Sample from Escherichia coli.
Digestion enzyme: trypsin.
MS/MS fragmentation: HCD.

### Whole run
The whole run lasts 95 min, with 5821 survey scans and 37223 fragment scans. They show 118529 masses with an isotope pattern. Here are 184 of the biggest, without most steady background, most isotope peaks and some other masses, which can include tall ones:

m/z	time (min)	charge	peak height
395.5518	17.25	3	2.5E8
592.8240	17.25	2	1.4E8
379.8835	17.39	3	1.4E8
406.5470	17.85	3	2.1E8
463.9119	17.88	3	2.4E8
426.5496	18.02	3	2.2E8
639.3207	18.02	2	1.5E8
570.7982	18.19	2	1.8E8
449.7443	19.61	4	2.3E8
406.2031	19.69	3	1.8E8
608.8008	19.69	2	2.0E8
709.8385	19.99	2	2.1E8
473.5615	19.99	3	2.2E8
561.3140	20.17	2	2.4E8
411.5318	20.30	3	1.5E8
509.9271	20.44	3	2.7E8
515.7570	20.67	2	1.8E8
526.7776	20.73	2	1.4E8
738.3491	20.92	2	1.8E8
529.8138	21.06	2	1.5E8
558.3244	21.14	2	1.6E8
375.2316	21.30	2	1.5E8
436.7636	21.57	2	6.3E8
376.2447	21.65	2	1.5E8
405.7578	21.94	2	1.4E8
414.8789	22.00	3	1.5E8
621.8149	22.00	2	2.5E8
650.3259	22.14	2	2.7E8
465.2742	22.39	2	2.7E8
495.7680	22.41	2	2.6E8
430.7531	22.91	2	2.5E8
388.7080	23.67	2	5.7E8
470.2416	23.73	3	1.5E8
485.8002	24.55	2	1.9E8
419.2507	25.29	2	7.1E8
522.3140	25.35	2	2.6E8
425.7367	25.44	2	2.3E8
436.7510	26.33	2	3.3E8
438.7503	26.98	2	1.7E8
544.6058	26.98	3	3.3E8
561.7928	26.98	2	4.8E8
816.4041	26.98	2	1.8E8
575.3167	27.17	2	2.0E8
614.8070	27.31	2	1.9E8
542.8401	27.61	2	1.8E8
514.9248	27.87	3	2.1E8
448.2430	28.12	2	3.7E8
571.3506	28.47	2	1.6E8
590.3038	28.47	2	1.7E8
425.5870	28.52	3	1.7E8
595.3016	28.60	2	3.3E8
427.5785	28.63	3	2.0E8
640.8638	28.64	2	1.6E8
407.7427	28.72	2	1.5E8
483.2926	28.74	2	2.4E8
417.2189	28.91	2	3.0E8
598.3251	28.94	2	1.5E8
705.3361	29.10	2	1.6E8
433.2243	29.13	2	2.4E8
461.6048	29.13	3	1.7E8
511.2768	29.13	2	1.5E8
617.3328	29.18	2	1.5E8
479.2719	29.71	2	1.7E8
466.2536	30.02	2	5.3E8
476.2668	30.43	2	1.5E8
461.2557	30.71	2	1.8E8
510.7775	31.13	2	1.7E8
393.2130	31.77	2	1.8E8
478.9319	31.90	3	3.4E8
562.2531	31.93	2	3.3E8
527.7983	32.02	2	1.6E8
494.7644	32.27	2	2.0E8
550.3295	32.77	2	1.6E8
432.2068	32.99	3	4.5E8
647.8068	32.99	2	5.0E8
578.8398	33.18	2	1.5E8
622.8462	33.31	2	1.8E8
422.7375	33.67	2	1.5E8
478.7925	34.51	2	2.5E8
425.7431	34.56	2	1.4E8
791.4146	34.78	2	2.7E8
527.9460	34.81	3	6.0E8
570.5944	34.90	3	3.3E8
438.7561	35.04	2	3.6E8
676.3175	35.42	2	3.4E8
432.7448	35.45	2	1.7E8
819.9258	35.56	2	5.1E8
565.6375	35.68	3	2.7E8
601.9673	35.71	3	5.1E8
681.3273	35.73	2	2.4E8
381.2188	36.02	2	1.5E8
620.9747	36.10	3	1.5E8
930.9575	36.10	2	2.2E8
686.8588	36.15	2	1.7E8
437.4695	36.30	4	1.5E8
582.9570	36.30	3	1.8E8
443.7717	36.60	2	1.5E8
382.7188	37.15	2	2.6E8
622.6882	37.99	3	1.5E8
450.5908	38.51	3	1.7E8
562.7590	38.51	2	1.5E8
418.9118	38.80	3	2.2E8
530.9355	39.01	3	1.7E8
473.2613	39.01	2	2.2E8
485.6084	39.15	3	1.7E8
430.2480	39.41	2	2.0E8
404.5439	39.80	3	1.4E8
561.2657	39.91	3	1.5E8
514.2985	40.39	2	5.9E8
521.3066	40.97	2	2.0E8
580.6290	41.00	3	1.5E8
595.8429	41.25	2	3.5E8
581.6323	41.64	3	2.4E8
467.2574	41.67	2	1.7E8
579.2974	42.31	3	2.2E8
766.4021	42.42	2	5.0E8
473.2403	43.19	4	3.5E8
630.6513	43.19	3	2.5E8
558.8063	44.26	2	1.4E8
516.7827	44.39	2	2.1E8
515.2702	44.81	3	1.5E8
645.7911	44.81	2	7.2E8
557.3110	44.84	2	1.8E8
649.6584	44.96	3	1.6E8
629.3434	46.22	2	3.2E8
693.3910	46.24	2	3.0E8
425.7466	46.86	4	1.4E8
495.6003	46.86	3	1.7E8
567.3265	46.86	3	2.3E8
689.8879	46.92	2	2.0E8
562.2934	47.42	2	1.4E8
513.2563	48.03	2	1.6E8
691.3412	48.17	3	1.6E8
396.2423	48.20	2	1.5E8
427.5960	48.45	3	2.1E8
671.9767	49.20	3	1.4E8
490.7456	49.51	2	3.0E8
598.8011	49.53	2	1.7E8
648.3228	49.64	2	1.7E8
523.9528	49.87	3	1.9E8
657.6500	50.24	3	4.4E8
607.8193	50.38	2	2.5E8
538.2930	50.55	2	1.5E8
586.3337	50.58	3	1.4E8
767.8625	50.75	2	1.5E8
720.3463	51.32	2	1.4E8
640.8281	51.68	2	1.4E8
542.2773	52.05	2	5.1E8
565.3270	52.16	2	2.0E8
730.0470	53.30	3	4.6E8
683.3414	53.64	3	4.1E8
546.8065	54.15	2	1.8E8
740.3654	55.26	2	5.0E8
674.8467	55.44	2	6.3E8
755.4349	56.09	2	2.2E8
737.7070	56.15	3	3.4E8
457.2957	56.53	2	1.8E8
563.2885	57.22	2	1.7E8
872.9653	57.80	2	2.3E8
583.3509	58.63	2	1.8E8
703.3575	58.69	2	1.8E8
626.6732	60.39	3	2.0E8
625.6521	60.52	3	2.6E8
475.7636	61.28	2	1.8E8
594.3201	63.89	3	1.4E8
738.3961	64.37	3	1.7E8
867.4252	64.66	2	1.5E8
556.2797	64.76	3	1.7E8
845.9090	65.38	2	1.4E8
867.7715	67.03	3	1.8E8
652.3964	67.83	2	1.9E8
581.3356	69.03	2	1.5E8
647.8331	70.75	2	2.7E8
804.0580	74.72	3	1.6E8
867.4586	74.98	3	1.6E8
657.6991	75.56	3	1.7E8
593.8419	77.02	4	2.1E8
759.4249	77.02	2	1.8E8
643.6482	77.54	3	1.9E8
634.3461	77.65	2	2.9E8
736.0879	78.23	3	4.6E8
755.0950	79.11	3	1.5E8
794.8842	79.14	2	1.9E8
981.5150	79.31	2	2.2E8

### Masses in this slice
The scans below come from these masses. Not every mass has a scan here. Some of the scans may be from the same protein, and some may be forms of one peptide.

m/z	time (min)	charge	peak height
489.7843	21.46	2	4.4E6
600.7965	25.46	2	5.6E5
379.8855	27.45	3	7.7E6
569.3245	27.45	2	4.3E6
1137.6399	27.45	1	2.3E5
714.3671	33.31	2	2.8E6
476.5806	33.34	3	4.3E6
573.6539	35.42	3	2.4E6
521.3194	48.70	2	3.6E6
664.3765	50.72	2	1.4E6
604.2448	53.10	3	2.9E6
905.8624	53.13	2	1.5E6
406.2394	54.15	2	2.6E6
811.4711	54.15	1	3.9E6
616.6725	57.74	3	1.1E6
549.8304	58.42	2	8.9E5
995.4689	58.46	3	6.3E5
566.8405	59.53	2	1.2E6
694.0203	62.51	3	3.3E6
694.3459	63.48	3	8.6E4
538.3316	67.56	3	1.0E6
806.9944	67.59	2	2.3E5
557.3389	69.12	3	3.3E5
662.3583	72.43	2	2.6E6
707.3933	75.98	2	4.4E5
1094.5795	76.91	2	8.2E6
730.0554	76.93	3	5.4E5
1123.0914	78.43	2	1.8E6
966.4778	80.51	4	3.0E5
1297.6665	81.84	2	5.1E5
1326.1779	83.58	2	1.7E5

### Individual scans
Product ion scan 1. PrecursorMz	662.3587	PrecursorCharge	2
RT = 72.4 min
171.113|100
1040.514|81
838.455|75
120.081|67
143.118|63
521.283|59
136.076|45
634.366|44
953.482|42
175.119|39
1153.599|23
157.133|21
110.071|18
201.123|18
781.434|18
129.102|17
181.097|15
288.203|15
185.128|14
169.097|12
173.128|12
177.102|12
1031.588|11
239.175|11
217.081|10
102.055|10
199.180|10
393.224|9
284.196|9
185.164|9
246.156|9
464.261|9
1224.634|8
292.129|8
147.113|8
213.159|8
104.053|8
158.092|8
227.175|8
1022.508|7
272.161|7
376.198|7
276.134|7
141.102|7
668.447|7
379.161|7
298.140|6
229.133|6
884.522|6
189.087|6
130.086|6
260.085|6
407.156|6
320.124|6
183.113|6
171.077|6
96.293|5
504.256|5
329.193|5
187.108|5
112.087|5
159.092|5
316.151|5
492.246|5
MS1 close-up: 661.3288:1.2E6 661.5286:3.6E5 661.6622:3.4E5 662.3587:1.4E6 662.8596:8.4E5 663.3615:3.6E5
Top candidate: VALSDGFLGAFAR, firm
Peak labels: 175.119 [y1+]; 246.156 [y2+]; 393.224 [y3+]; 464.261 [y4+]; 521.283 [y5+]; 634.366 [y6+]; 781.434 [y7+]; 838.455 [y8+]; 953.482 [y9+]; 1040.514 [y10+]; 1153.599 [y11+]; 1224.634 [y12+]; 171.113 [b2+]; 284.196 [b3+]; 158.092 [y1-NH3+]; 376.198 [y3-NH3+]; 504.256 [y5-NH3+]; 1022.508 [y10-H2O+]; 143.118 [a2+]; 157.133 [int(AL-CO)]; 173.128 [int(LS-CO)]; 183.113 [int(LS-H2O)]; 185.128 [int(AL)]; 201.123 [int(LS)]; 260.085 [int(SDG)]; 272.161 [int(ALS)]; 276.134 [int(GAF)]; 298.140 [int(LSD-H2O)]; 316.151 [int(LSD)]; 320.124 [int(DGF)]; 407.156 [int(SDGF)]; 112.087 [R-NH3 immonium]; 120.081 [F immonium]

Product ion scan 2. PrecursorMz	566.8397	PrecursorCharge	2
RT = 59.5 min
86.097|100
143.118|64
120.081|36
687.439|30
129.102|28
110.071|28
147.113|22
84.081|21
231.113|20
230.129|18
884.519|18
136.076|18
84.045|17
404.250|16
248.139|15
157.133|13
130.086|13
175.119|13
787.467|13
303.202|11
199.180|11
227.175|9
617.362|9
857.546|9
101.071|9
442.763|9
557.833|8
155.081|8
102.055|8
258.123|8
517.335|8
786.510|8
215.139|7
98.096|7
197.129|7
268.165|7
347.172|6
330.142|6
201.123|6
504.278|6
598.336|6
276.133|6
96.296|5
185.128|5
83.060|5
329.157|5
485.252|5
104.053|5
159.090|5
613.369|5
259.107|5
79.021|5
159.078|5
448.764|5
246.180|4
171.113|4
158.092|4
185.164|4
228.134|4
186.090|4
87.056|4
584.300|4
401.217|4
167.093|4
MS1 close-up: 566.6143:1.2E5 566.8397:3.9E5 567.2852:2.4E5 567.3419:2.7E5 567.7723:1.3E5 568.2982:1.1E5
Top candidate: QFAVGLLTGVK, firm
Peak labels: 147.113 [y1+]; 246.180 [y2+]; 303.202 [y3+]; 404.250 [y4+]; 517.335 [y5+]; 687.439 [y7+]; 786.510 [y8+]; 857.546 [y9+]; 276.133 [b2+]; 347.172 [b3+]; 129.102 [y1-H2O+]; 130.086 [y1-NH3+]; 258.123 [b2-H2O+]; 259.107 [b2-NH3+]; 329.157 [b3-H2O+]; 330.142 [b3-NH3+]; 485.252 [b5-H2O+]; 598.336 [b6-H2O+]; 101.071 [a1+]; 248.139 [a2+]; 557.833 [prec-H2O++]; 143.118 [int(AV-CO)]; 159.078 [int(TG)]; 171.113 [int(AV)]; 197.129 [int(LT-H2O)]; 199.180 [int(LL-CO)]; 215.139 [int(LT)]; 227.175 [int(LL)]; 228.134 [int(AVG)]; 84.045 [Q-NH3 immonium]; 84.081 [K-NH3 immonium]; 86.097 [L/I immonium]; 120.081 [F immonium]

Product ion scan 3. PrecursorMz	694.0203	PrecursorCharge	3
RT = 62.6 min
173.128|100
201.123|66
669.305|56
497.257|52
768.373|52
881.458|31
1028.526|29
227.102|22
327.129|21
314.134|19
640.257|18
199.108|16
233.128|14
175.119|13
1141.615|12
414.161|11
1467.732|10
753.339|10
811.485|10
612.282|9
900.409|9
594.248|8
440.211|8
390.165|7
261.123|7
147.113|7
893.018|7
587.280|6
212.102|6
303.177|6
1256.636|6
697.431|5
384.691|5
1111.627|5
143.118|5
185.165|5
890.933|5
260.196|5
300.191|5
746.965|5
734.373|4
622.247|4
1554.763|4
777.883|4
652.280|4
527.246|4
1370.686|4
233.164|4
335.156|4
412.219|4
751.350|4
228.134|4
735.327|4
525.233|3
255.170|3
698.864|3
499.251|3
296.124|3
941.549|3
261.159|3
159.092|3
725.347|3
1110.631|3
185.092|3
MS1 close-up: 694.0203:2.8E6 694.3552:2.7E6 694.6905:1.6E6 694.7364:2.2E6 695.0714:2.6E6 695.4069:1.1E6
Top candidate: SLVPESPNDLFIVGDGHQR, firm
Peak labels: 175.119 [y1+]; 303.177 [y2+]; 497.257 [y4+]; 612.282 [y5+]; 669.305 [y6+]; 335.156 [y6++]; 768.373 [y7+]; 384.691 [y7++]; 881.458 [y8+]; 1028.526 [y9+]; 1141.615 [y10+]; 1256.636 [y11+]; 1370.686 [y12+]; 1467.732 [y13+]; 734.373 [y13++]; 1554.763 [y14+]; 777.883 [y14++]; 890.933 [y16++]; 201.123 [b2+]; 300.191 [b3+]; 652.280 [y6-NH3+]; 751.350 [y7-NH3+]; 173.128 [a2+]; 185.092 [int(SP)]; 199.108 [int(PE-CO)]; 212.102 [int(PN)]; 227.102 [int(PE)]; 233.164 [int(LF-CO)]; 261.159 [int(LF)]; 296.124 [int(PES-H2O)]; 314.134 [int(PES)]; 327.129 [int(PND)]; 414.161 [int(SPND)]; 440.211 [int(PNDL)]; 525.233 [int(PESPN)]; 587.280 [int(PNDLF)]; 640.257 [int(PESPND)]

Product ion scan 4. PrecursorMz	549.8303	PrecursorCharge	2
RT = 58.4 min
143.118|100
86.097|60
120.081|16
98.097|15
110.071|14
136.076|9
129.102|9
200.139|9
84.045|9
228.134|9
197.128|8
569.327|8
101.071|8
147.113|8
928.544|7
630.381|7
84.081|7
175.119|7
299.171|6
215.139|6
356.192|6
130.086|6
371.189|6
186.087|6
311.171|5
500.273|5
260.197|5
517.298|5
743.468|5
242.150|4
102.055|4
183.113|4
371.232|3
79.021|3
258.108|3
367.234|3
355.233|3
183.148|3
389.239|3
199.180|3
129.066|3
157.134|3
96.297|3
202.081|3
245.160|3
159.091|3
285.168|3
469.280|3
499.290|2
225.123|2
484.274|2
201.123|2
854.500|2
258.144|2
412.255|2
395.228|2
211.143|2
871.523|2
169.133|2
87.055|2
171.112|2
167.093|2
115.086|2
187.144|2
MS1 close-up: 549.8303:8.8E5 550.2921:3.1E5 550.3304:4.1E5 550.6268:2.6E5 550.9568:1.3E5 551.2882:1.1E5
Top candidate: [Carbamidomethyl]-IGQLLQELK, good
Peak labels: 147.113 [y1+]; 260.197 [y2+]; 389.239 [y3+]; 517.298 [y4+]; 630.381 [y5+]; 743.468 [y6+]; 871.523 [y7+]; 928.544 [y8+]; 171.112 [b1+]; 228.134 [b2+]; 356.192 [b3+]; 469.280 [b4+]; 129.102 [y1-H2O+]; 130.086 [y1-NH3+]; 371.232 [y3-H2O+]; 499.290 [y4-H2O+]; 500.273 [y4-NH3+]; 854.500 [y7-NH3+]; 143.118 [a1+]; 200.139 [a2+]; 186.087 [int(GQ)]; 242.150 [int(QL)]; 258.108 [int(QE)]; 299.171 [int(GQL)]; 355.233 [int(QLL)]; 412.255 [int(GQLL)]; 484.274 [int(LLQE)]; 84.045 [E-H2O immonium]; 84.081 [K-NH3 immonium]; 86.097 [L/I immonium]; 101.071 [Q immonium]; 102.055 [E immonium]

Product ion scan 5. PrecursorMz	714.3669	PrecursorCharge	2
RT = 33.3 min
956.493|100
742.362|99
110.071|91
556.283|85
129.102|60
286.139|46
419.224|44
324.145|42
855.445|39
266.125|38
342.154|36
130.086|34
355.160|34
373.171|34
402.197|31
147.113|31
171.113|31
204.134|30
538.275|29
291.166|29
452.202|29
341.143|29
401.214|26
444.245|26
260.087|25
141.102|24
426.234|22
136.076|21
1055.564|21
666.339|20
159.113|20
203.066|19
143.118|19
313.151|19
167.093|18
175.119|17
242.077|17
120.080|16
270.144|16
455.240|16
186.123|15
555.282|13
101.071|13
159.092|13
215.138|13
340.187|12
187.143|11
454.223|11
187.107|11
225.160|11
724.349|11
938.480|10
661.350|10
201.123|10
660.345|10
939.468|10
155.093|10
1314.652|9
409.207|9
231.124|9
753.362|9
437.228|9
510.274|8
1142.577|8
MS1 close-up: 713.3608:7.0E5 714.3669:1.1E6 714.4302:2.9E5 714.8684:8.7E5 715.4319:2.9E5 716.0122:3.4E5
Top candidate: LGDSVTIWHQSGK, firm
Peak labels: 147.113 [y1+]; 204.134 [y2+]; 291.166 [y3+]; 419.224 [y4+]; 556.283 [y5+]; 742.362 [y6+]; 855.445 [y7+]; 956.493 [y8+]; 1055.564 [y9+]; 1314.652 [y12+]; 171.113 [b2+]; 286.139 [b3+]; 373.171 [b4+]; 129.102 [y1-H2O+]; 130.086 [y1-NH3+]; 186.123 [y2-H2O+]; 187.107 [y2-NH3+]; 401.214 [y4-H2O+]; 402.197 [y4-NH3+]; 538.275 [y5-H2O+]; 724.349 [y6-H2O+]; 938.480 [y8-H2O+]; 939.468 [y8-NH3+]; 355.160 [b4-H2O+]; 555.282 [b6-H2O+]; 143.118 [a2+]; 187.143 [int(TI-CO)]; 201.123 [int(VT)]; 203.066 [int(DS)]; 215.138 [int(TI)]; 242.077 [int(GDS-H2O)]; 260.087 [int(GDS)]; 266.125 [int(HQ)]; 324.145 [int(WH)]; 437.228 [int(IWH)]; 452.202 [int(WHQ)]; 101.071 [Q immonium]; 110.071 [H immonium]; 159.092 [W immonium]

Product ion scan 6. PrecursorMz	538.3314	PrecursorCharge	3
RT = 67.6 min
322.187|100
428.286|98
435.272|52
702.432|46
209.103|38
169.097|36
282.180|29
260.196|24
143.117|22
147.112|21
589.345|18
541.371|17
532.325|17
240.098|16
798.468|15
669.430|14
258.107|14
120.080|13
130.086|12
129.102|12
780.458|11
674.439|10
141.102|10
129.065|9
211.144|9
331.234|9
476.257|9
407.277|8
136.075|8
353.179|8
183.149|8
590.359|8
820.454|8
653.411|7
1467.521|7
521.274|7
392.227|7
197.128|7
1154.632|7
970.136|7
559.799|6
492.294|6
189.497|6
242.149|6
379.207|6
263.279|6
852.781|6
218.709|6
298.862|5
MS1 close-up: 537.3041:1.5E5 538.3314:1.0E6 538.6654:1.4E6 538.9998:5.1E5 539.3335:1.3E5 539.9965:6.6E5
Top candidate: AHLLPLGIEQLPALK, firm
Peak labels: 147.112 [y1+]; 260.196 [y2+]; 331.234 [y3+]; 428.286 [y4+]; 541.371 [y5+]; 669.430 [y6+]; 798.468 [y7+]; 209.103 [b2+]; 322.187 [b3+]; 435.272 [b4+]; 532.325 [b5+]; 702.432 [b7+]; 129.102 [y1-H2O+]; 130.086 [y1-NH3+]; 780.458 [y7-H2O+]; 407.277 [a4+]; 674.439 [a7+]; 141.102 [int(PA-CO)]; 169.097 [int(PA)]; 183.149 [int(LP-CO)]; 211.144 [int(LP)]; 240.098 [int(EQ-H2O)]; 242.149 [int(QL)]; 258.107 [int(EQ)]; 282.180 [int(LPA)]

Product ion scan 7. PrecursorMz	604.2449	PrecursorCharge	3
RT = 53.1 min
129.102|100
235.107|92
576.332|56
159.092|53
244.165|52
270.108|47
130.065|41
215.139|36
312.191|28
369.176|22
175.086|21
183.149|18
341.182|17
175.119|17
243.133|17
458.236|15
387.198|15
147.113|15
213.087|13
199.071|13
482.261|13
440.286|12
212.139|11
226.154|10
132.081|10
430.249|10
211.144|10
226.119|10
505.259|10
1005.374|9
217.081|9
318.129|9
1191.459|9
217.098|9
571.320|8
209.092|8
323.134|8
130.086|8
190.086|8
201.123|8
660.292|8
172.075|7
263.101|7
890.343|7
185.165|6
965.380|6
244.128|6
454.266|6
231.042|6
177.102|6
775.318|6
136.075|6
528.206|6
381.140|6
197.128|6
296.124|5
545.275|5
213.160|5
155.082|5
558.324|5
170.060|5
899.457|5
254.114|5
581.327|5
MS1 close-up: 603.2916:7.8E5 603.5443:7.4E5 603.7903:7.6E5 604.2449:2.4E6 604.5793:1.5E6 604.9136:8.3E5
Top candidate: DFNDKWDDDDDWPK, firm
Peak labels: 147.113 [y1+]; 244.165 [y2+]; 430.249 [y3+]; 545.275 [y4+]; 660.292 [y5+]; 775.318 [y6+]; 890.343 [y7+]; 1005.374 [y8+]; 1191.459 [y9+]; 263.101 [b2+]; 129.102 [y1-H2O+]; 130.086 [y1-NH3+]; 226.154 [y2-H2O+]; 235.107 [a2+]; 159.092 [W immonium]

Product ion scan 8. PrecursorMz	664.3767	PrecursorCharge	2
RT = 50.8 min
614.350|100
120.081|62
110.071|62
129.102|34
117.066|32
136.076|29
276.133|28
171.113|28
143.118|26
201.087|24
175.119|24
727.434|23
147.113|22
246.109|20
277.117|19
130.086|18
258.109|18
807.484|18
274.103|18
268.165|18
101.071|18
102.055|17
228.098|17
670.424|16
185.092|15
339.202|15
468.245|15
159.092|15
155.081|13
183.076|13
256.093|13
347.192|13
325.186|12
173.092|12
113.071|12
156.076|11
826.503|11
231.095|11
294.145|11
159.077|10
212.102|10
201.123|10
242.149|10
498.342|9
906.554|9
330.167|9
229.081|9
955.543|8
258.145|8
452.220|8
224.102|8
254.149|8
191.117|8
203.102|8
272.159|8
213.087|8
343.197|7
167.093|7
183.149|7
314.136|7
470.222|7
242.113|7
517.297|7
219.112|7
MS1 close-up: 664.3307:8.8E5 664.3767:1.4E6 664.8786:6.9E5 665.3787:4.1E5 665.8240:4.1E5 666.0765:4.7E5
Top candidate: IGTTEVIPGLAEK, firm
Peak labels: 147.113 [y1+]; 347.192 [y3+]; 517.297 [y5+]; 614.350 [y6+]; 727.434 [y7+]; 826.503 [y8+]; 955.543 [y9+]; 171.113 [b2+]; 272.159 [b3+]; 129.102 [y1-H2O+]; 130.086 [y1-NH3+]; 258.145 [y2-H2O+]; 330.167 [y3-NH3+]; 254.149 [b3-H2O+]; 143.118 [a2+]; 242.149 [int(GLA)]; 268.165 [int(IPG)]; 339.202 [int(PGLA)]; 468.245 [int(PGLAE)]; 102.055 [E immonium]

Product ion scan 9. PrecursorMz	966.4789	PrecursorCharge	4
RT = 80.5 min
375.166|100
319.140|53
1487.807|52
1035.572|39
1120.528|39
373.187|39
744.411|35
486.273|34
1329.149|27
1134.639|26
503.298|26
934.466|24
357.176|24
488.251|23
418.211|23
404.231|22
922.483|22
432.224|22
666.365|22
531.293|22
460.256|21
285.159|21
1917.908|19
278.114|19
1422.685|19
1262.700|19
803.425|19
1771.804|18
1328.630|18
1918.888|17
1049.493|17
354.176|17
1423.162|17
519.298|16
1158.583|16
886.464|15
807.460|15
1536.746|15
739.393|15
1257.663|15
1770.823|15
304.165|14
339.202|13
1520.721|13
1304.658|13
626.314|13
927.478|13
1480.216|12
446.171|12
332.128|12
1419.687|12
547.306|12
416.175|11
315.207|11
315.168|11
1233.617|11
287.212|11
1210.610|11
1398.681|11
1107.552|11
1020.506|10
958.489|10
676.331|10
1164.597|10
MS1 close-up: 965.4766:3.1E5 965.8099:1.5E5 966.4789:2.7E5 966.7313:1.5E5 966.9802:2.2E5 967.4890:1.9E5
Top candidate: VFGNLPYNISTPLMFHLFSYTDAIADMHFMLQK isolated at M+1, good
Peak labels: 519.298 [y4+]; 666.365 [y5+]; 803.425 [y6+]; 934.466 [y7+]; 1049.493 [y8+]; 1120.528 [y9+]; 1233.617 [y10+]; 1304.658 [y11+]; 1419.687 [y12+]; 1520.721 [y13+]; 1770.823 [y15+]; 1917.908 [y16+]; 1328.630 [y22++]; 1422.685 [y24++]; 304.165 [b3+]; 418.211 [b4+]; 531.293 [b5+]; 1398.681 [b25-NH3++]; 503.298 [a5+]; 285.159 [int(GNL)]; 315.168 [int(NIS)]; 319.140 [int(FGN)]; 375.166 [int(PYN)]; 416.175 [int(MFH)]; 432.224 [int(FGNL)]; 488.251 [int(NLPY)]; 626.314 [int(PLMFH)]; 676.331 [int(PYNIST)]; 739.393 [int(PLMFHL)]

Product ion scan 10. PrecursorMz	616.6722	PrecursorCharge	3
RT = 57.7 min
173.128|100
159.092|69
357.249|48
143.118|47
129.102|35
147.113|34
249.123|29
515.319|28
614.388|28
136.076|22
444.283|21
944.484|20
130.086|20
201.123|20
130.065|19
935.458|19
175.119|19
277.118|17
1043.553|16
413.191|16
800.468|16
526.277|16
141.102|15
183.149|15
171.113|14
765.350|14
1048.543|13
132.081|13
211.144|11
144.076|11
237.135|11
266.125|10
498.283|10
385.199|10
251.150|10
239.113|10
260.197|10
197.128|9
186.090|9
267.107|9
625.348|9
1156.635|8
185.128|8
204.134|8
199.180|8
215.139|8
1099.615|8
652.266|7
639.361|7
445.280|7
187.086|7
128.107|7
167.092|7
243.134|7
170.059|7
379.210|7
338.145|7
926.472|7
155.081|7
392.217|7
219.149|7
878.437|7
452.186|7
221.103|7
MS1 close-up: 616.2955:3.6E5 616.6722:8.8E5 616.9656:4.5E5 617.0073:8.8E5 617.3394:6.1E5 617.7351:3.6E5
Top candidate: GLIAEHQGELWVASPLK, firm
Peak labels: 147.113 [y1+]; 260.197 [y2+]; 357.249 [y3+]; 444.283 [y4+]; 515.319 [y5+]; 614.388 [y6+]; 800.468 [y7+]; 1099.615 [y10+]; 171.113 [b2+]; 935.458 [b9+]; 1048.543 [b10+]; 129.102 [y1-H2O+]; 130.086 [y1-NH3+]; 143.118 [a2+]; 338.145 [int(AEH)]; 452.186 [int(EHQG)]; 159.092 [W immonium]

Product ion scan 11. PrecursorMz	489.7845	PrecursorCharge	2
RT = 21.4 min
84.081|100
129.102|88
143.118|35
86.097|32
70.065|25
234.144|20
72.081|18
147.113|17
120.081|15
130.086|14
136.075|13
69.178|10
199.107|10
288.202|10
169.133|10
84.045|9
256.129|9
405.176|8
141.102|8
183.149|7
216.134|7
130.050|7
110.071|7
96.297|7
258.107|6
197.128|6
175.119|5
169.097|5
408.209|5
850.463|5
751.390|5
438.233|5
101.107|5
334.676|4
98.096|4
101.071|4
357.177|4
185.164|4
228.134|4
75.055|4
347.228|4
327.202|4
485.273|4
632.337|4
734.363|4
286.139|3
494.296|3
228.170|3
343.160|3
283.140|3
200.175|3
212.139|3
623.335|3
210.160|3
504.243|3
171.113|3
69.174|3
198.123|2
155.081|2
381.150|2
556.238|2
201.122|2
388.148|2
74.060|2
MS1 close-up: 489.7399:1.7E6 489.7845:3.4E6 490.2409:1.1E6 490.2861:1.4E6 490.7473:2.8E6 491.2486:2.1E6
Top candidate: KVQEFISK, firm
Peak labels: 147.113 [y1+]; 234.144 [y2+]; 347.228 [y3+]; 494.296 [y4+]; 623.335 [y5+]; 751.390 [y6+]; 850.463 [y7+]; 228.170 [b2+]; 485.273 [b4+]; 632.337 [b5+]; 129.102 [y1-H2O+]; 130.086 [y1-NH3+]; 216.134 [y2-H2O+]; 734.363 [y6-NH3+]; 210.160 [b2-H2O+]; 101.107 [a1+]; 200.175 [a2+]; 357.177 [int(VQE)]; 405.176 [int(QEF)]; 504.243 [int(VQEF)]; 72.081 [V immonium]; 84.045 [E-H2O immonium]; 84.081 [K-NH3 immonium]; 86.097 [L/I immonium]; 101.071 [Q immonium]; 120.081 [F immonium]

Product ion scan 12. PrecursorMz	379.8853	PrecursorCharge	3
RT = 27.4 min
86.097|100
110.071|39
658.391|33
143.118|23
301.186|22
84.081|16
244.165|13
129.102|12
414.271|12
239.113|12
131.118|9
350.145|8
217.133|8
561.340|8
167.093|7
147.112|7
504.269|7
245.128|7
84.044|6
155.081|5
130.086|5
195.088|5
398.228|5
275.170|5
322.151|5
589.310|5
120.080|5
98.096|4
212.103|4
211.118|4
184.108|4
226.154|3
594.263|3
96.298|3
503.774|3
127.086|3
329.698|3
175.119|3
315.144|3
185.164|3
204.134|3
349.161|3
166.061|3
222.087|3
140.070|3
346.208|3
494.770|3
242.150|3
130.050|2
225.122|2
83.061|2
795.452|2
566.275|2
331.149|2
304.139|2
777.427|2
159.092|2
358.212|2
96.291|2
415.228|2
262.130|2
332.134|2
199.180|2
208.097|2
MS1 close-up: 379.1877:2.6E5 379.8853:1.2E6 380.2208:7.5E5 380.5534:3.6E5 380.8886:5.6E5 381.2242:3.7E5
Top candidate: LQTHPFLGPK, firm
Peak labels: 147.112 [y1+]; 244.165 [y2+]; 301.186 [y3+]; 414.271 [y4+]; 561.340 [y5+]; 658.391 [y6+]; 329.698 [y6++]; 795.452 [y7+]; 398.228 [y7++]; 242.150 [b2+]; 129.102 [y1-H2O+]; 130.086 [y1-NH3+]; 226.154 [y2-H2O+]; 503.774 [y9-H2O++]; 504.269 [y9-NH3++]; 225.122 [b2-NH3+]; 127.086 [int(GP-CO)]; 155.081 [int(GP)]; 211.118 [int(TH-CO)]; 217.133 [int(PF-CO)]; 239.113 [int(TH)]; 245.128 [int(PF)]; 358.212 [int(PFL)]; 84.044 [Q-NH3 immonium]; 84.081 [K-NH3 immonium]; 86.097 [L/I immonium]; 110.071 [H immonium]; 120.080 [F immonium]

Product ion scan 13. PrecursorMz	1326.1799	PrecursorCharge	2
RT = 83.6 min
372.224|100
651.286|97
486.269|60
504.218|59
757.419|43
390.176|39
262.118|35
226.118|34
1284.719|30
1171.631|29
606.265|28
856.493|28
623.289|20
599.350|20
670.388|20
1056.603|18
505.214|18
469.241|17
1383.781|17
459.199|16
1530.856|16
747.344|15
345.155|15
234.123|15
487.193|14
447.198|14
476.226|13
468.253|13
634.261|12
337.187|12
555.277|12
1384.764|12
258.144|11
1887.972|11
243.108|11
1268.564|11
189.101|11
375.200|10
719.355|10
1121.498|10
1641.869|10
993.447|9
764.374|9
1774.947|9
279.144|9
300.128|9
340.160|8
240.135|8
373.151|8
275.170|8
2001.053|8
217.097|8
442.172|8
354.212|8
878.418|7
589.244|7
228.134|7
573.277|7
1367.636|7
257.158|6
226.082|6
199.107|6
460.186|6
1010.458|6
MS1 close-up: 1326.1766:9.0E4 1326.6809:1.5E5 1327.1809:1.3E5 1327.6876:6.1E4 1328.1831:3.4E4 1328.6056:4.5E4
Top candidate: [Carbamidomethyl]-FGQNFLNDQFVIDSIVSAINPQK, fair
Peak labels: 275.170 [y2+]; 372.224 [y3+]; 486.269 [y4+]; 599.350 [y5+]; 670.388 [y6+]; 757.419 [y7+]; 856.493 [y8+]; 1056.603 [y10+]; 1171.631 [y11+]; 1284.719 [y12+]; 1383.781 [y13+]; 1530.856 [y14+]; 1887.972 [y17+]; 2001.053 [y18+]; 262.118 [b2+]; 390.176 [b3+]; 504.218 [b4+]; 651.286 [b5+]; 764.374 [b6+]; 878.418 [b7+]; 993.447 [b8+]; 1121.498 [b9+]; 1268.564 [b10+]; 1367.636 [b11+]; 257.158 [y2-H2O+]; 258.144 [y2-NH3+]; 354.212 [y3-H2O+]; 468.253 [y4-H2O+]; 469.241 [y4-NH3+]; 1641.869 [y15-NH3+]; 373.151 [b3-NH3+]; 487.193 [b4-NH3+]; 634.261 [b5-NH3+]; 747.344 [b6-NH3+]; 234.123 [a2+]; 476.226 [a4+]; 623.289 [a5+]; 226.118 [int(PQ)]; 228.134 [int(LN)]; 243.108 [int(QN)]; 300.128 [int(GQN)]; 340.160 [int(NPQ)]; 375.200 [int(NFL)]; 447.198 [int(GQNF)]

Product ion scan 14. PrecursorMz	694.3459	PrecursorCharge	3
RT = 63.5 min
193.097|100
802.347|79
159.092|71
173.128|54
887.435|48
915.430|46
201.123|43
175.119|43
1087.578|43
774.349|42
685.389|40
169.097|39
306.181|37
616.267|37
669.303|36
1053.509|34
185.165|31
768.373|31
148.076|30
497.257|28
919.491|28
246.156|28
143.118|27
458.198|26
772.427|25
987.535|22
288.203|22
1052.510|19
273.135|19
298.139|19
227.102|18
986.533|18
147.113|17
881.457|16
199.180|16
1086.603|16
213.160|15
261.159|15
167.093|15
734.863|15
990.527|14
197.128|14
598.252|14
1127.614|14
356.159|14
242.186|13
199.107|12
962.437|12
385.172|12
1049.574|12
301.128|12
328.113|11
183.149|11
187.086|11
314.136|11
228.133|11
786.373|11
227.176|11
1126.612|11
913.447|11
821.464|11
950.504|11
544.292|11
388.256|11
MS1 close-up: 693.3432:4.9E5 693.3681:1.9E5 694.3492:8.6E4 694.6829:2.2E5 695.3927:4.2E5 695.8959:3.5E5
Compared with scan 3, this peptide measures about 0.98 Da heavier. Shared peaks include that scan's b2+, y1+, y4+, y6+, y7+ and y8+. Moved by the same mass, divided by the ion's charge: scan 3's y13++ to 734.863.
Top candidate: SLVPESPN[Deamidated]DLFIVGDGHQR, good
Peak labels: 175.119 [y1+]; 497.257 [y4+]; 669.303 [y6+]; 768.373 [y7+]; 881.457 [y8+]; 734.863 [y13++]; 201.123 [b2+]; 1053.509 [b10+]; 173.128 [a2+]

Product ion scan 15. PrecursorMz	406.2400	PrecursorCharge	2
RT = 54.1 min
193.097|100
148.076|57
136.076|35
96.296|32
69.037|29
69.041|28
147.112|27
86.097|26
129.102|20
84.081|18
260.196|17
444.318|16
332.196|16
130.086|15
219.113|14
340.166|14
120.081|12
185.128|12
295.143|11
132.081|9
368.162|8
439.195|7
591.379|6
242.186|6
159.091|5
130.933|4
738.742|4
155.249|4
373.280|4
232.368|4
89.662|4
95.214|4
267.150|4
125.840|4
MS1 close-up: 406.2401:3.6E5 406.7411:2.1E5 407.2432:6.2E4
Top candidate: EHTALIK, good
Peak labels: 147.112 [y1+]; 260.196 [y2+]; 373.280 [y3+]; 444.318 [y4+]; 439.195 [b4+]; 129.102 [y1-H2O+]; 130.086 [y1-NH3+]; 242.186 [y2-H2O+]; 84.081 [K-NH3 immonium]; 86.097 [L/I immonium]

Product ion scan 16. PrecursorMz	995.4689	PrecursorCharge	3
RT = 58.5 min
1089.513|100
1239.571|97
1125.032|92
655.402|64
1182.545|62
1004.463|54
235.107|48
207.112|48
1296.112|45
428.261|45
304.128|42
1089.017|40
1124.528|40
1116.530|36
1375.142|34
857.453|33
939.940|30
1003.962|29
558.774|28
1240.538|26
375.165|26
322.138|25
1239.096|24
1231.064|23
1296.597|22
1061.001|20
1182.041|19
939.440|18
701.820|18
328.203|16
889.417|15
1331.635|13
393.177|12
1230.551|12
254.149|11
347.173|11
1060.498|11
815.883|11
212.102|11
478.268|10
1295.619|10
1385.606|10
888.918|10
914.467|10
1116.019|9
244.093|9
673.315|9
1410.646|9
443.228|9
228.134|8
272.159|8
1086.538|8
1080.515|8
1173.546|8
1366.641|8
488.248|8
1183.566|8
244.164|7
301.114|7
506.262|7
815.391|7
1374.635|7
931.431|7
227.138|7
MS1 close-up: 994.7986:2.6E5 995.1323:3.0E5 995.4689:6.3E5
Top candidate: YASALN[Deamidated]DAGIETFNLGNDSGDSDARPGVR isolated at M+1, fair; YASALNDAGIETFNLGNDSGDSDARPGVR isolated at M+2, speculative; YASALNDAGIETFN[Deamidated]LGNDSGDSDARPGVR isolated at M+1, speculative
Peak labels, taking the likeliest candidate: 428.261 [y4+]; 655.402 [y6+]; 328.203 [y6++]; 857.453 [y8+]; 1116.530 [y11+]; 558.774 [y11++]; 673.315 [y13++]; 701.820 [y14++]; 815.391 [y16++]; 888.918 [y17++]; 939.440 [y18++]; 1003.962 [y19++]; 1060.498 [y20++]; 1089.017 [y21++]; 1124.528 [y22++]; 1182.041 [y23++]; 1239.571 [y24++]; 1296.112 [y25++]; 1331.635 [y26++]; 1375.142 [y27++]; 1410.646 [y28++]; 235.107 [b2+]; 322.138 [b3+]; 393.177 [b4+]; 506.262 [b5+]; 1385.606 [y14-NH3+]; 1080.515 [y21-NH3++]; 1116.019 [y22-NH3++]; 1173.546 [y23-NH3++]; 1230.551 [y24-H2O++]; 1231.064 [y24-NH3++]; 1366.641 [y27-NH3++]; 304.128 [b3-H2O+]; 375.165 [b4-H2O+]; 488.248 [b5-H2O+]; 207.112 [a2+]; 478.268 [a5+]; 228.134 [int(NL)]; 244.093 [int(DAG)]; 254.149 [int(PGV)]; 272.159 [int(SAL)]; 889.417 [y17++ isotope]; 939.940 [y18++ isotope]; 1004.463 [y19++ isotope]; 1061.001 [y20++ isotope]; 1089.513 [y21++ isotope]; 1125.032 [y22++ isotope]; 1182.545 [y23++ isotope]

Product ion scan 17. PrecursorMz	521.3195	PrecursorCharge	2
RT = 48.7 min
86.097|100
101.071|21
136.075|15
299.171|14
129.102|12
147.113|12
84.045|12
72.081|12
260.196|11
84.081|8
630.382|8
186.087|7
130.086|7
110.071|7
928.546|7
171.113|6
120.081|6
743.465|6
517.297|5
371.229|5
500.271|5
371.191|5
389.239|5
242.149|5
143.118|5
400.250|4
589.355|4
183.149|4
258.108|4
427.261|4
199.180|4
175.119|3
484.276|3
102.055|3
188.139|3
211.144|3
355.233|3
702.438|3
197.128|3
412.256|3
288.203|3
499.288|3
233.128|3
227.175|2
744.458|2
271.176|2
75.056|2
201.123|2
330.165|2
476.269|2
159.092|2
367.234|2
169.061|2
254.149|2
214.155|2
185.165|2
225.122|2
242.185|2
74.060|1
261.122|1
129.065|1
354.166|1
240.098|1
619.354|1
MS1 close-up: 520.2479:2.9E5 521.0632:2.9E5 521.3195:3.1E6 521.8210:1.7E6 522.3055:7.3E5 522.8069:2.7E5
Against scan 4, this peptide measures about 57.02 Da lighter. Recurring here: scan 4's y1+, y2+, y3+, y4+, y5+, y6+ and y8+. Shifted by that mass: that scan's b2+ to 171.113, b3+ to 299.171, b4+ to 412.256.
Top candidate: IGQLLQELK, firm
Peak labels: 147.113 [y1+]; 260.196 [y2+]; 389.239 [y3+]; 517.297 [y4+]; 630.382 [y5+]; 743.465 [y6+]; 928.546 [y8+]; 171.113 [b2+]; 299.171 [b3+]; 412.256 [b4+]; 129.102 [y1-H2O+]; 130.086 [y1-NH3+]; 242.185 [y2-H2O+]; 371.229 [y3-H2O+]; 499.288 [y4-H2O+]; 500.271 [y4-NH3+]; 427.261 [y7-H2O++]; 143.118 [a2+]; 271.176 [a3+]; 186.087 [int(GQ)]; 199.180 [int(LL-CO)]; 214.155 [int(QL-CO)]; 227.175 [int(LL)]; 240.098 [int(QE-H2O)]; 242.149 [int(QL)]; 258.108 [int(QE)]; 355.233 [int(QLL)]; 371.191 [int(LQE)]; 484.276 [int(LLQE)]; 84.045 [E-H2O immonium]; 84.081 [K-NH3 immonium]; 86.097 [L/I immonium]; 101.071 [Q immonium]; 102.055 [E immonium]

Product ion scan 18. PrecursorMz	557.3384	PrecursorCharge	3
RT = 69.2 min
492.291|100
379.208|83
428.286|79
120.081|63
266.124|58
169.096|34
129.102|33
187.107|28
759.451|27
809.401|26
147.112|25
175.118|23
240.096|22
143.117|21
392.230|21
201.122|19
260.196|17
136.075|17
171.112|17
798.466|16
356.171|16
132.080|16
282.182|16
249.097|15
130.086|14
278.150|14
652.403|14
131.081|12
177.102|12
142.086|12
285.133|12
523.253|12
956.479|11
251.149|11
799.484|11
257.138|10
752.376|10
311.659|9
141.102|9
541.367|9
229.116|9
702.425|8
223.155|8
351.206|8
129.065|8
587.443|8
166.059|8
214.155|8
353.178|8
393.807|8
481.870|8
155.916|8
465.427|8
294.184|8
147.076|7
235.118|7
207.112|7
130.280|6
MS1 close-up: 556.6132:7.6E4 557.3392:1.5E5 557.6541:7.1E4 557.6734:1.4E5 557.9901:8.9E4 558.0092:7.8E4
Compared with scan 6, this peptide measures about 57.02 Da heavier. Recurring here: that scan's y1+, y2+, y4+, y5+ and y7+. Moved by the same mass: scan 6's b2+ to 266.124, b3+ to 379.208, b4+ to 492.291, b7+ to 759.451.
Top candidate: [Carbamidomethyl]-AHLLPLGIEQLPALK, fair; AH[Carbamidomethyl]LLPLGIEQLPALK, speculative
Peak labels, taking the likeliest candidate: 147.112 [y1+]; 260.196 [y2+]; 428.286 [y4+]; 541.367 [y5+]; 798.466 [y7+]; 129.065 [b1+]; 266.124 [b2+]; 379.208 [b3+]; 492.291 [b4+]; 702.425 [b6+]; 759.451 [b7+]; 129.102 [y1-H2O+]; 130.086 [y1-NH3+]; 652.403 [y6-NH3+]; 141.102 [int(PA-CO)]; 143.117 [int(LG-CO)]; 169.096 [int(PA)]; 171.112 [int(LG)]; 223.155 [int(HL-CO)]; 251.149 [int(HL)]; 282.182 [int(LPA)]

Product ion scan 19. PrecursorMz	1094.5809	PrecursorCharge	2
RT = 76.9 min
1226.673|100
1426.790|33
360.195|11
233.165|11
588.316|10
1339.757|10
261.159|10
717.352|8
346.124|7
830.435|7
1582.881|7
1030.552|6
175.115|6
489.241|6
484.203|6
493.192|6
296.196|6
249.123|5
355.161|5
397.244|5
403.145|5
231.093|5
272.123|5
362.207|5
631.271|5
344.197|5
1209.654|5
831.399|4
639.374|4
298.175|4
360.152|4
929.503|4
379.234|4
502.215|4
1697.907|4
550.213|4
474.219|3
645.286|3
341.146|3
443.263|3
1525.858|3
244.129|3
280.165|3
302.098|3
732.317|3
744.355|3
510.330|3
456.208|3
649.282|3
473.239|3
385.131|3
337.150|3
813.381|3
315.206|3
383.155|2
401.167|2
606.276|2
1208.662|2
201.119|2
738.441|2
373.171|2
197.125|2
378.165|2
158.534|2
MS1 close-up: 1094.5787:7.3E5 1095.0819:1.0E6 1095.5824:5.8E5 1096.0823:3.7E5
Top candidate: IFTEDGVSIPVTVIEVEANR, firm
Peak labels: 360.195 [y3+]; 489.241 [y4+]; 717.352 [y6+]; 830.435 [y7+]; 929.503 [y8+]; 1030.552 [y9+]; 1226.673 [y11+]; 1339.757 [y12+]; 1426.790 [y13+]; 1525.858 [y14+]; 1582.881 [y15+]; 1697.907 [y16+]; 261.159 [b2+]; 362.207 [b3+]; 606.276 [b5+]; 1208.662 [y11-H2O+]; 1209.654 [y11-NH3+]; 344.197 [b3-H2O+]; 473.239 [b4-H2O+]; 645.286 [b6-H2O+]; 744.355 [b7-H2O+]; 233.165 [a2+]; 244.129 [int(GVS)]; 249.123 [int(FT)]; 272.123 [int(DGV)]; 280.165 [int(SIP-H2O)]; 298.175 [int(SIP)]; 302.098 [int(EDG)]; 346.124 [int(TED)]; 378.165 [int(FTE)]; 397.244 [int(VSIP)]; 401.167 [int(EDGV)]; 403.145 [int(TEDG)]; 493.192 [int(FTED)]; 510.330 [int(PVTVI)]; 639.374 [int(PVTVIE)]

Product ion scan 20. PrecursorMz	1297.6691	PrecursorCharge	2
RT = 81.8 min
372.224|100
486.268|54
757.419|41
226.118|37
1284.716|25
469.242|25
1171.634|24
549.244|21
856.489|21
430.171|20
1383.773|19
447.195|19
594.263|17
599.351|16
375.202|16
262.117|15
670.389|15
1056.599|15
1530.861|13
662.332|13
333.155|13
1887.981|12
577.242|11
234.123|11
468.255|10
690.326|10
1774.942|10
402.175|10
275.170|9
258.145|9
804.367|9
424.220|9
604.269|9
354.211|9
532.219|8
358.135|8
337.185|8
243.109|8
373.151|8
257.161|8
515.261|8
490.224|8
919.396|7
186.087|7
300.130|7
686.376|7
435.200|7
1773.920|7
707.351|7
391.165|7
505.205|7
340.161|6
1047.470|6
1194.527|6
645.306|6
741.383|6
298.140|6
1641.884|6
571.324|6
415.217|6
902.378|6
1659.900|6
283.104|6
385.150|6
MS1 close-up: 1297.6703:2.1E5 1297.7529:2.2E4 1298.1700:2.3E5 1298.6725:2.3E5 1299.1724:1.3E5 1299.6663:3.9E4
Top candidate: FGQNFLNDQFVIDSIVSAINPQK, firm
Peak labels: 275.170 [y2+]; 372.224 [y3+]; 486.268 [y4+]; 599.351 [y5+]; 670.389 [y6+]; 757.419 [y7+]; 856.489 [y8+]; 1056.599 [y10+]; 1171.634 [y11+]; 1284.716 [y12+]; 1383.773 [y13+]; 1530.861 [y14+]; 1773.920 [y16+]; 1887.981 [y17+]; 333.155 [b3+]; 447.195 [b4+]; 594.263 [b5+]; 707.351 [b6+]; 257.161 [y2-H2O+]; 258.145 [y2-NH3+]; 354.211 [y3-H2O+]; 468.255 [y4-H2O+]; 469.242 [y4-NH3+]; 1641.884 [y15-NH3+]; 430.171 [b4-NH3+]; 577.242 [b5-NH3+]; 690.326 [b6-NH3+]; 804.367 [b7-NH3+]; 919.396 [b8-NH3+]; 1194.527 [b10-NH3+]; 186.087 [int(GQ)]; 226.118 [int(PQ)]; 234.123 [int(NF-CO)]; 243.109 [int(QN)]; 262.117 [int(NF)]; 300.130 [int(GQN)]; 340.161 [int(NPQ)]; 358.135 [int(NDQ)]; 375.202 [int(NFL)]; 415.217 [int(VIDS)]; 505.205 [int(NDQF)]

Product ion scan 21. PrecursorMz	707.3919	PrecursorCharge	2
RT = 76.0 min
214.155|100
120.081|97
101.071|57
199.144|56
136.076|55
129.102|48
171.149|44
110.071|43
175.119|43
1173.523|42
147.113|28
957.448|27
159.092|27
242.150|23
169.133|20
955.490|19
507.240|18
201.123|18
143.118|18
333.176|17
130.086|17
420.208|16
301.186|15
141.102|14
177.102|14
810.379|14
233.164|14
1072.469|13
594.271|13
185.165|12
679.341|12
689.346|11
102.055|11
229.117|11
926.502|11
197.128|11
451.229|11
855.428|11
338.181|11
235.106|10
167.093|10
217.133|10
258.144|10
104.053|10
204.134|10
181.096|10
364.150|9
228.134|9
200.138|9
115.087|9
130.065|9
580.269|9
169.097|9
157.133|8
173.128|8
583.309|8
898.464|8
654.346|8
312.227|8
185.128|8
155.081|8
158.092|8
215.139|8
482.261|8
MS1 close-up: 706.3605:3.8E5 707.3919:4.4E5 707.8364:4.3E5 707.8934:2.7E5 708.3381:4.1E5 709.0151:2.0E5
Top candidate: VVLFGPFATFSTK, firm
Peak labels: 147.113 [y1+]; 482.261 [y4+]; 583.309 [y5+]; 654.346 [y6+]; 898.464 [y8+]; 955.490 [y9+]; 199.144 [b2+]; 312.227 [b3+]; 129.102 [y1-H2O+]; 130.086 [y1-NH3+]; 171.149 [a2+]; 120.081 [F immonium]

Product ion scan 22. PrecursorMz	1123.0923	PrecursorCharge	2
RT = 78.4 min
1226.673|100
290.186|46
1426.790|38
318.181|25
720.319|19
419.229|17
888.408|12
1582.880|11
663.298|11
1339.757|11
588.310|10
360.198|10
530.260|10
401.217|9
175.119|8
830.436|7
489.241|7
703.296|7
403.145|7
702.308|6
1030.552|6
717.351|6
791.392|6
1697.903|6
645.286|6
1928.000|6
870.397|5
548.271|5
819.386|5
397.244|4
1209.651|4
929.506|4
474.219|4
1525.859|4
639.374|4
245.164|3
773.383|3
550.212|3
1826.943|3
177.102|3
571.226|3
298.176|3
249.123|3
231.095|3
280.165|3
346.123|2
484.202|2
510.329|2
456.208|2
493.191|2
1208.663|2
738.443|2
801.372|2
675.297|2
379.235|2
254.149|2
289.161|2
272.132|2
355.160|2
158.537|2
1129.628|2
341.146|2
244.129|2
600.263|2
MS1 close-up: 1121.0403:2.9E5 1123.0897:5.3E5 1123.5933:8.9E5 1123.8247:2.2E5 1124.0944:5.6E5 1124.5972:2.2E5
Against scan 19, the neutral mass is about 57.02 Da heavier. Recurring here: scan 19's y8+, y9+, y11+, y12+, y13+, y14+, y15+ and y16+. Shifted by that mass: scan 19's b2+ to 318.181, b3+ to 419.229, b5+ to 663.298.
Top candidate: [Carbamidomethyl]-IFTEDGVSIPVTVIEVEANR, tentative
Peak labels: 175.119 [y1+]; 289.161 [y2+]; 360.198 [y3+]; 489.241 [y4+]; 588.310 [y5+]; 717.351 [y6+]; 830.436 [y7+]; 929.506 [y8+]; 1030.552 [y9+]; 1129.628 [y10+]; 1226.673 [y11+]; 1339.757 [y12+]; 1426.790 [y13+]; 1525.859 [y14+]; 1582.880 [y15+]; 1697.903 [y16+]; 1826.943 [y17+]; 1928.000 [y18+]; 318.181 [b2+]; 419.229 [b3+]; 548.271 [b4+]; 663.298 [b5+]; 720.319 [b6+]; 819.386 [b7+]; 272.132 [y2-NH3+]; 1208.663 [y11-H2O+]; 1209.651 [y11-NH3+]; 401.217 [b3-H2O+]; 530.260 [b4-H2O+]; 645.286 [b5-H2O+]; 702.308 [b6-H2O+]; 801.372 [b7-H2O+]; 888.408 [b8-H2O+]; 290.186 [a2+]; 791.392 [a7+]; 231.095 [int(TE)]; 244.129 [int(GVS)]; 249.123 [int(FT)]; 280.165 [int(SIP-H2O)]; 298.176 [int(SIP)]; 346.123 [int(TED)]; 397.244 [int(VSIP)]; 403.145 [int(TEDG)]; 493.191 [int(FTED)]; 510.329 [int(PVTVI)]; 639.374 [int(PVTVIE)]

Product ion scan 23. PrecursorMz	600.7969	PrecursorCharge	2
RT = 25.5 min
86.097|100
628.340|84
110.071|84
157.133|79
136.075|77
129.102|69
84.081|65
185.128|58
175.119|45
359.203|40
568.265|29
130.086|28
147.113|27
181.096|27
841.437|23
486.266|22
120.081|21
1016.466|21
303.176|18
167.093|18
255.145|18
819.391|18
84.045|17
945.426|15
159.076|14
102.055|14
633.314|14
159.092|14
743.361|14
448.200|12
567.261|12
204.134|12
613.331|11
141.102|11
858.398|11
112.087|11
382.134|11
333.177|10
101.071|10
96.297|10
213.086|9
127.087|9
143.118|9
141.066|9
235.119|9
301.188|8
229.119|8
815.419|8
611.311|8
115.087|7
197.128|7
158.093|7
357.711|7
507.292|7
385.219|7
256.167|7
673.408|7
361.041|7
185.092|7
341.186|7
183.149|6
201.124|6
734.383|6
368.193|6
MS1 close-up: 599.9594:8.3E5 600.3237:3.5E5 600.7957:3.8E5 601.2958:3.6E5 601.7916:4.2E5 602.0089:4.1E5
Top candidate: ALASDDPVEQR, firm
Peak labels: 175.119 [y1+]; 303.176 [y2+]; 628.340 [y5+]; 743.361 [y6+]; 858.398 [y7+]; 945.426 [y8+]; 1016.466 [y9+]; 185.128 [b2+]; 256.167 [b3+]; 158.093 [y1-NH3+]; 611.311 [y5-NH3+]; 157.133 [a2+]; 84.045 [E-H2O immonium]; 86.097 [L/I immonium]; 101.071 [Q immonium]; 102.055 [E immonium]; 112.087 [R-NH3 immonium]

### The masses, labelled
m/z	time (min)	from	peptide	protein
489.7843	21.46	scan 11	KVQEFISK	DNA 3'-5' helicase (A0A0H3JRX8)
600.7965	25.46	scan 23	ALASDDPVEQR	DNA 3'-5' helicase (A0A0H3JRX8)
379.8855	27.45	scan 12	LQTHPFLGPK	rsmA
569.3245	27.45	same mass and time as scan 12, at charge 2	LQTHPFLGPK	rsmA
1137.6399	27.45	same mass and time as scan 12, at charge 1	LQTHPFLGPK	rsmA
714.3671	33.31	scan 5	LGDSVTIWHQSGK	murG
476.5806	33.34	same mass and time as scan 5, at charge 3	LGDSVTIWHQSGK	murG
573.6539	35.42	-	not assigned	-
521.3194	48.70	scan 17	IGQLLQELK	deoR
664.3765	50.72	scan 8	IGTTEVIPGLAEK	dppA
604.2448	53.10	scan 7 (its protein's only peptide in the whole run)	DFNDKWDDDDDWPK	ypfN (rests on one peptide)
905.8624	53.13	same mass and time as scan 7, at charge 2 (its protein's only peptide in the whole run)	DFNDKWDDDDDWPK	ypfN (rests on one peptide)
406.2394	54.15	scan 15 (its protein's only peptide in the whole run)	EHTALIK	tnpA (rests on one peptide)
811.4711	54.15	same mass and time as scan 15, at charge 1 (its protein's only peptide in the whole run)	EHTALIK	tnpA (rests on one peptide)
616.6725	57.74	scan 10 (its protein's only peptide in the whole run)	GLIAEHQGELWVASPLK	nirD (rests on one peptide)
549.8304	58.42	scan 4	[Carbamidomethyl]-IGQLLQELK	deoR
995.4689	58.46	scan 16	YASALN[Deamidated]DAGIETFNLGNDSGDSDARPGVR isolated at M+1 (uncertain)	DNA 3'-5' helicase (A0A0H3JRX8)
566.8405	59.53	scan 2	QFAVGLLTGVK	DNA 3'-5' helicase (A0A0H3JRX8)
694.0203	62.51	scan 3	SLVPESPNDLFIVGDGHQR	DNA 3'-5' helicase (A0A0H3JRX8)
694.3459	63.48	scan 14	SLVPESPN[Deamidated]DLFIVGDGHQR	DNA 3'-5' helicase (A0A0H3JRX8)
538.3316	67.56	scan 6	AHLLPLGIEQLPALK	cmoB
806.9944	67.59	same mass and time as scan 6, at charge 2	AHLLPLGIEQLPALK	cmoB
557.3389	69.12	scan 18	[Carbamidomethyl]-AHLLPLGIEQLPALK (site uncertain)	cmoB
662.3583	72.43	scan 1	VALSDGFLGAFAR	DNA 3'-5' helicase (A0A0H3JRX8)
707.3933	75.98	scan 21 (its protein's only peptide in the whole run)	VVLFGPFATFSTK	mqo (rests on one peptide)
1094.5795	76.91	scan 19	IFTEDGVSIPVTVIEVEANR	rplC
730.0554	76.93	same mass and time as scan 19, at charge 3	IFTEDGVSIPVTVIEVEANR	rplC
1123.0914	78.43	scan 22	[Carbamidomethyl]-IFTEDGVSIPVTVIEVEANR (uncertain)	rplC, if the peptide is right
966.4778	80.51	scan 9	VFGNLPYNISTPLMFHLFSYTDAIADMHFMLQK isolated at M+1	rsmA
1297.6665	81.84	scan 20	FGQNFLNDQFVIDSIVSAINPQK	rsmA
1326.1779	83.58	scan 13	[Carbamidomethyl]-FGQNFLNDQFVIDSIVSAINPQK (uncertain)	rsmA, if the peptide is right

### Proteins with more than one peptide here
- Scans 1, 2, 3, 11, 14, 16 and 23: 6 peptides of DNA 3'-5' helicase (ECs_5264, A0A0H3JRX8). These scans cover residues 8-20, 28-35, 469-487, 522-532, 600-628 and 658-668 of its 704 residues.
- Scans 9, 12 and 20: 3 peptides of Ribosomal RNA small subunit methyltransferase A (rsmA, Q8XA14). These scans cover residues 15-37, 75-84 and 110-142 of its 273 residues. Scan 13 may belong here too.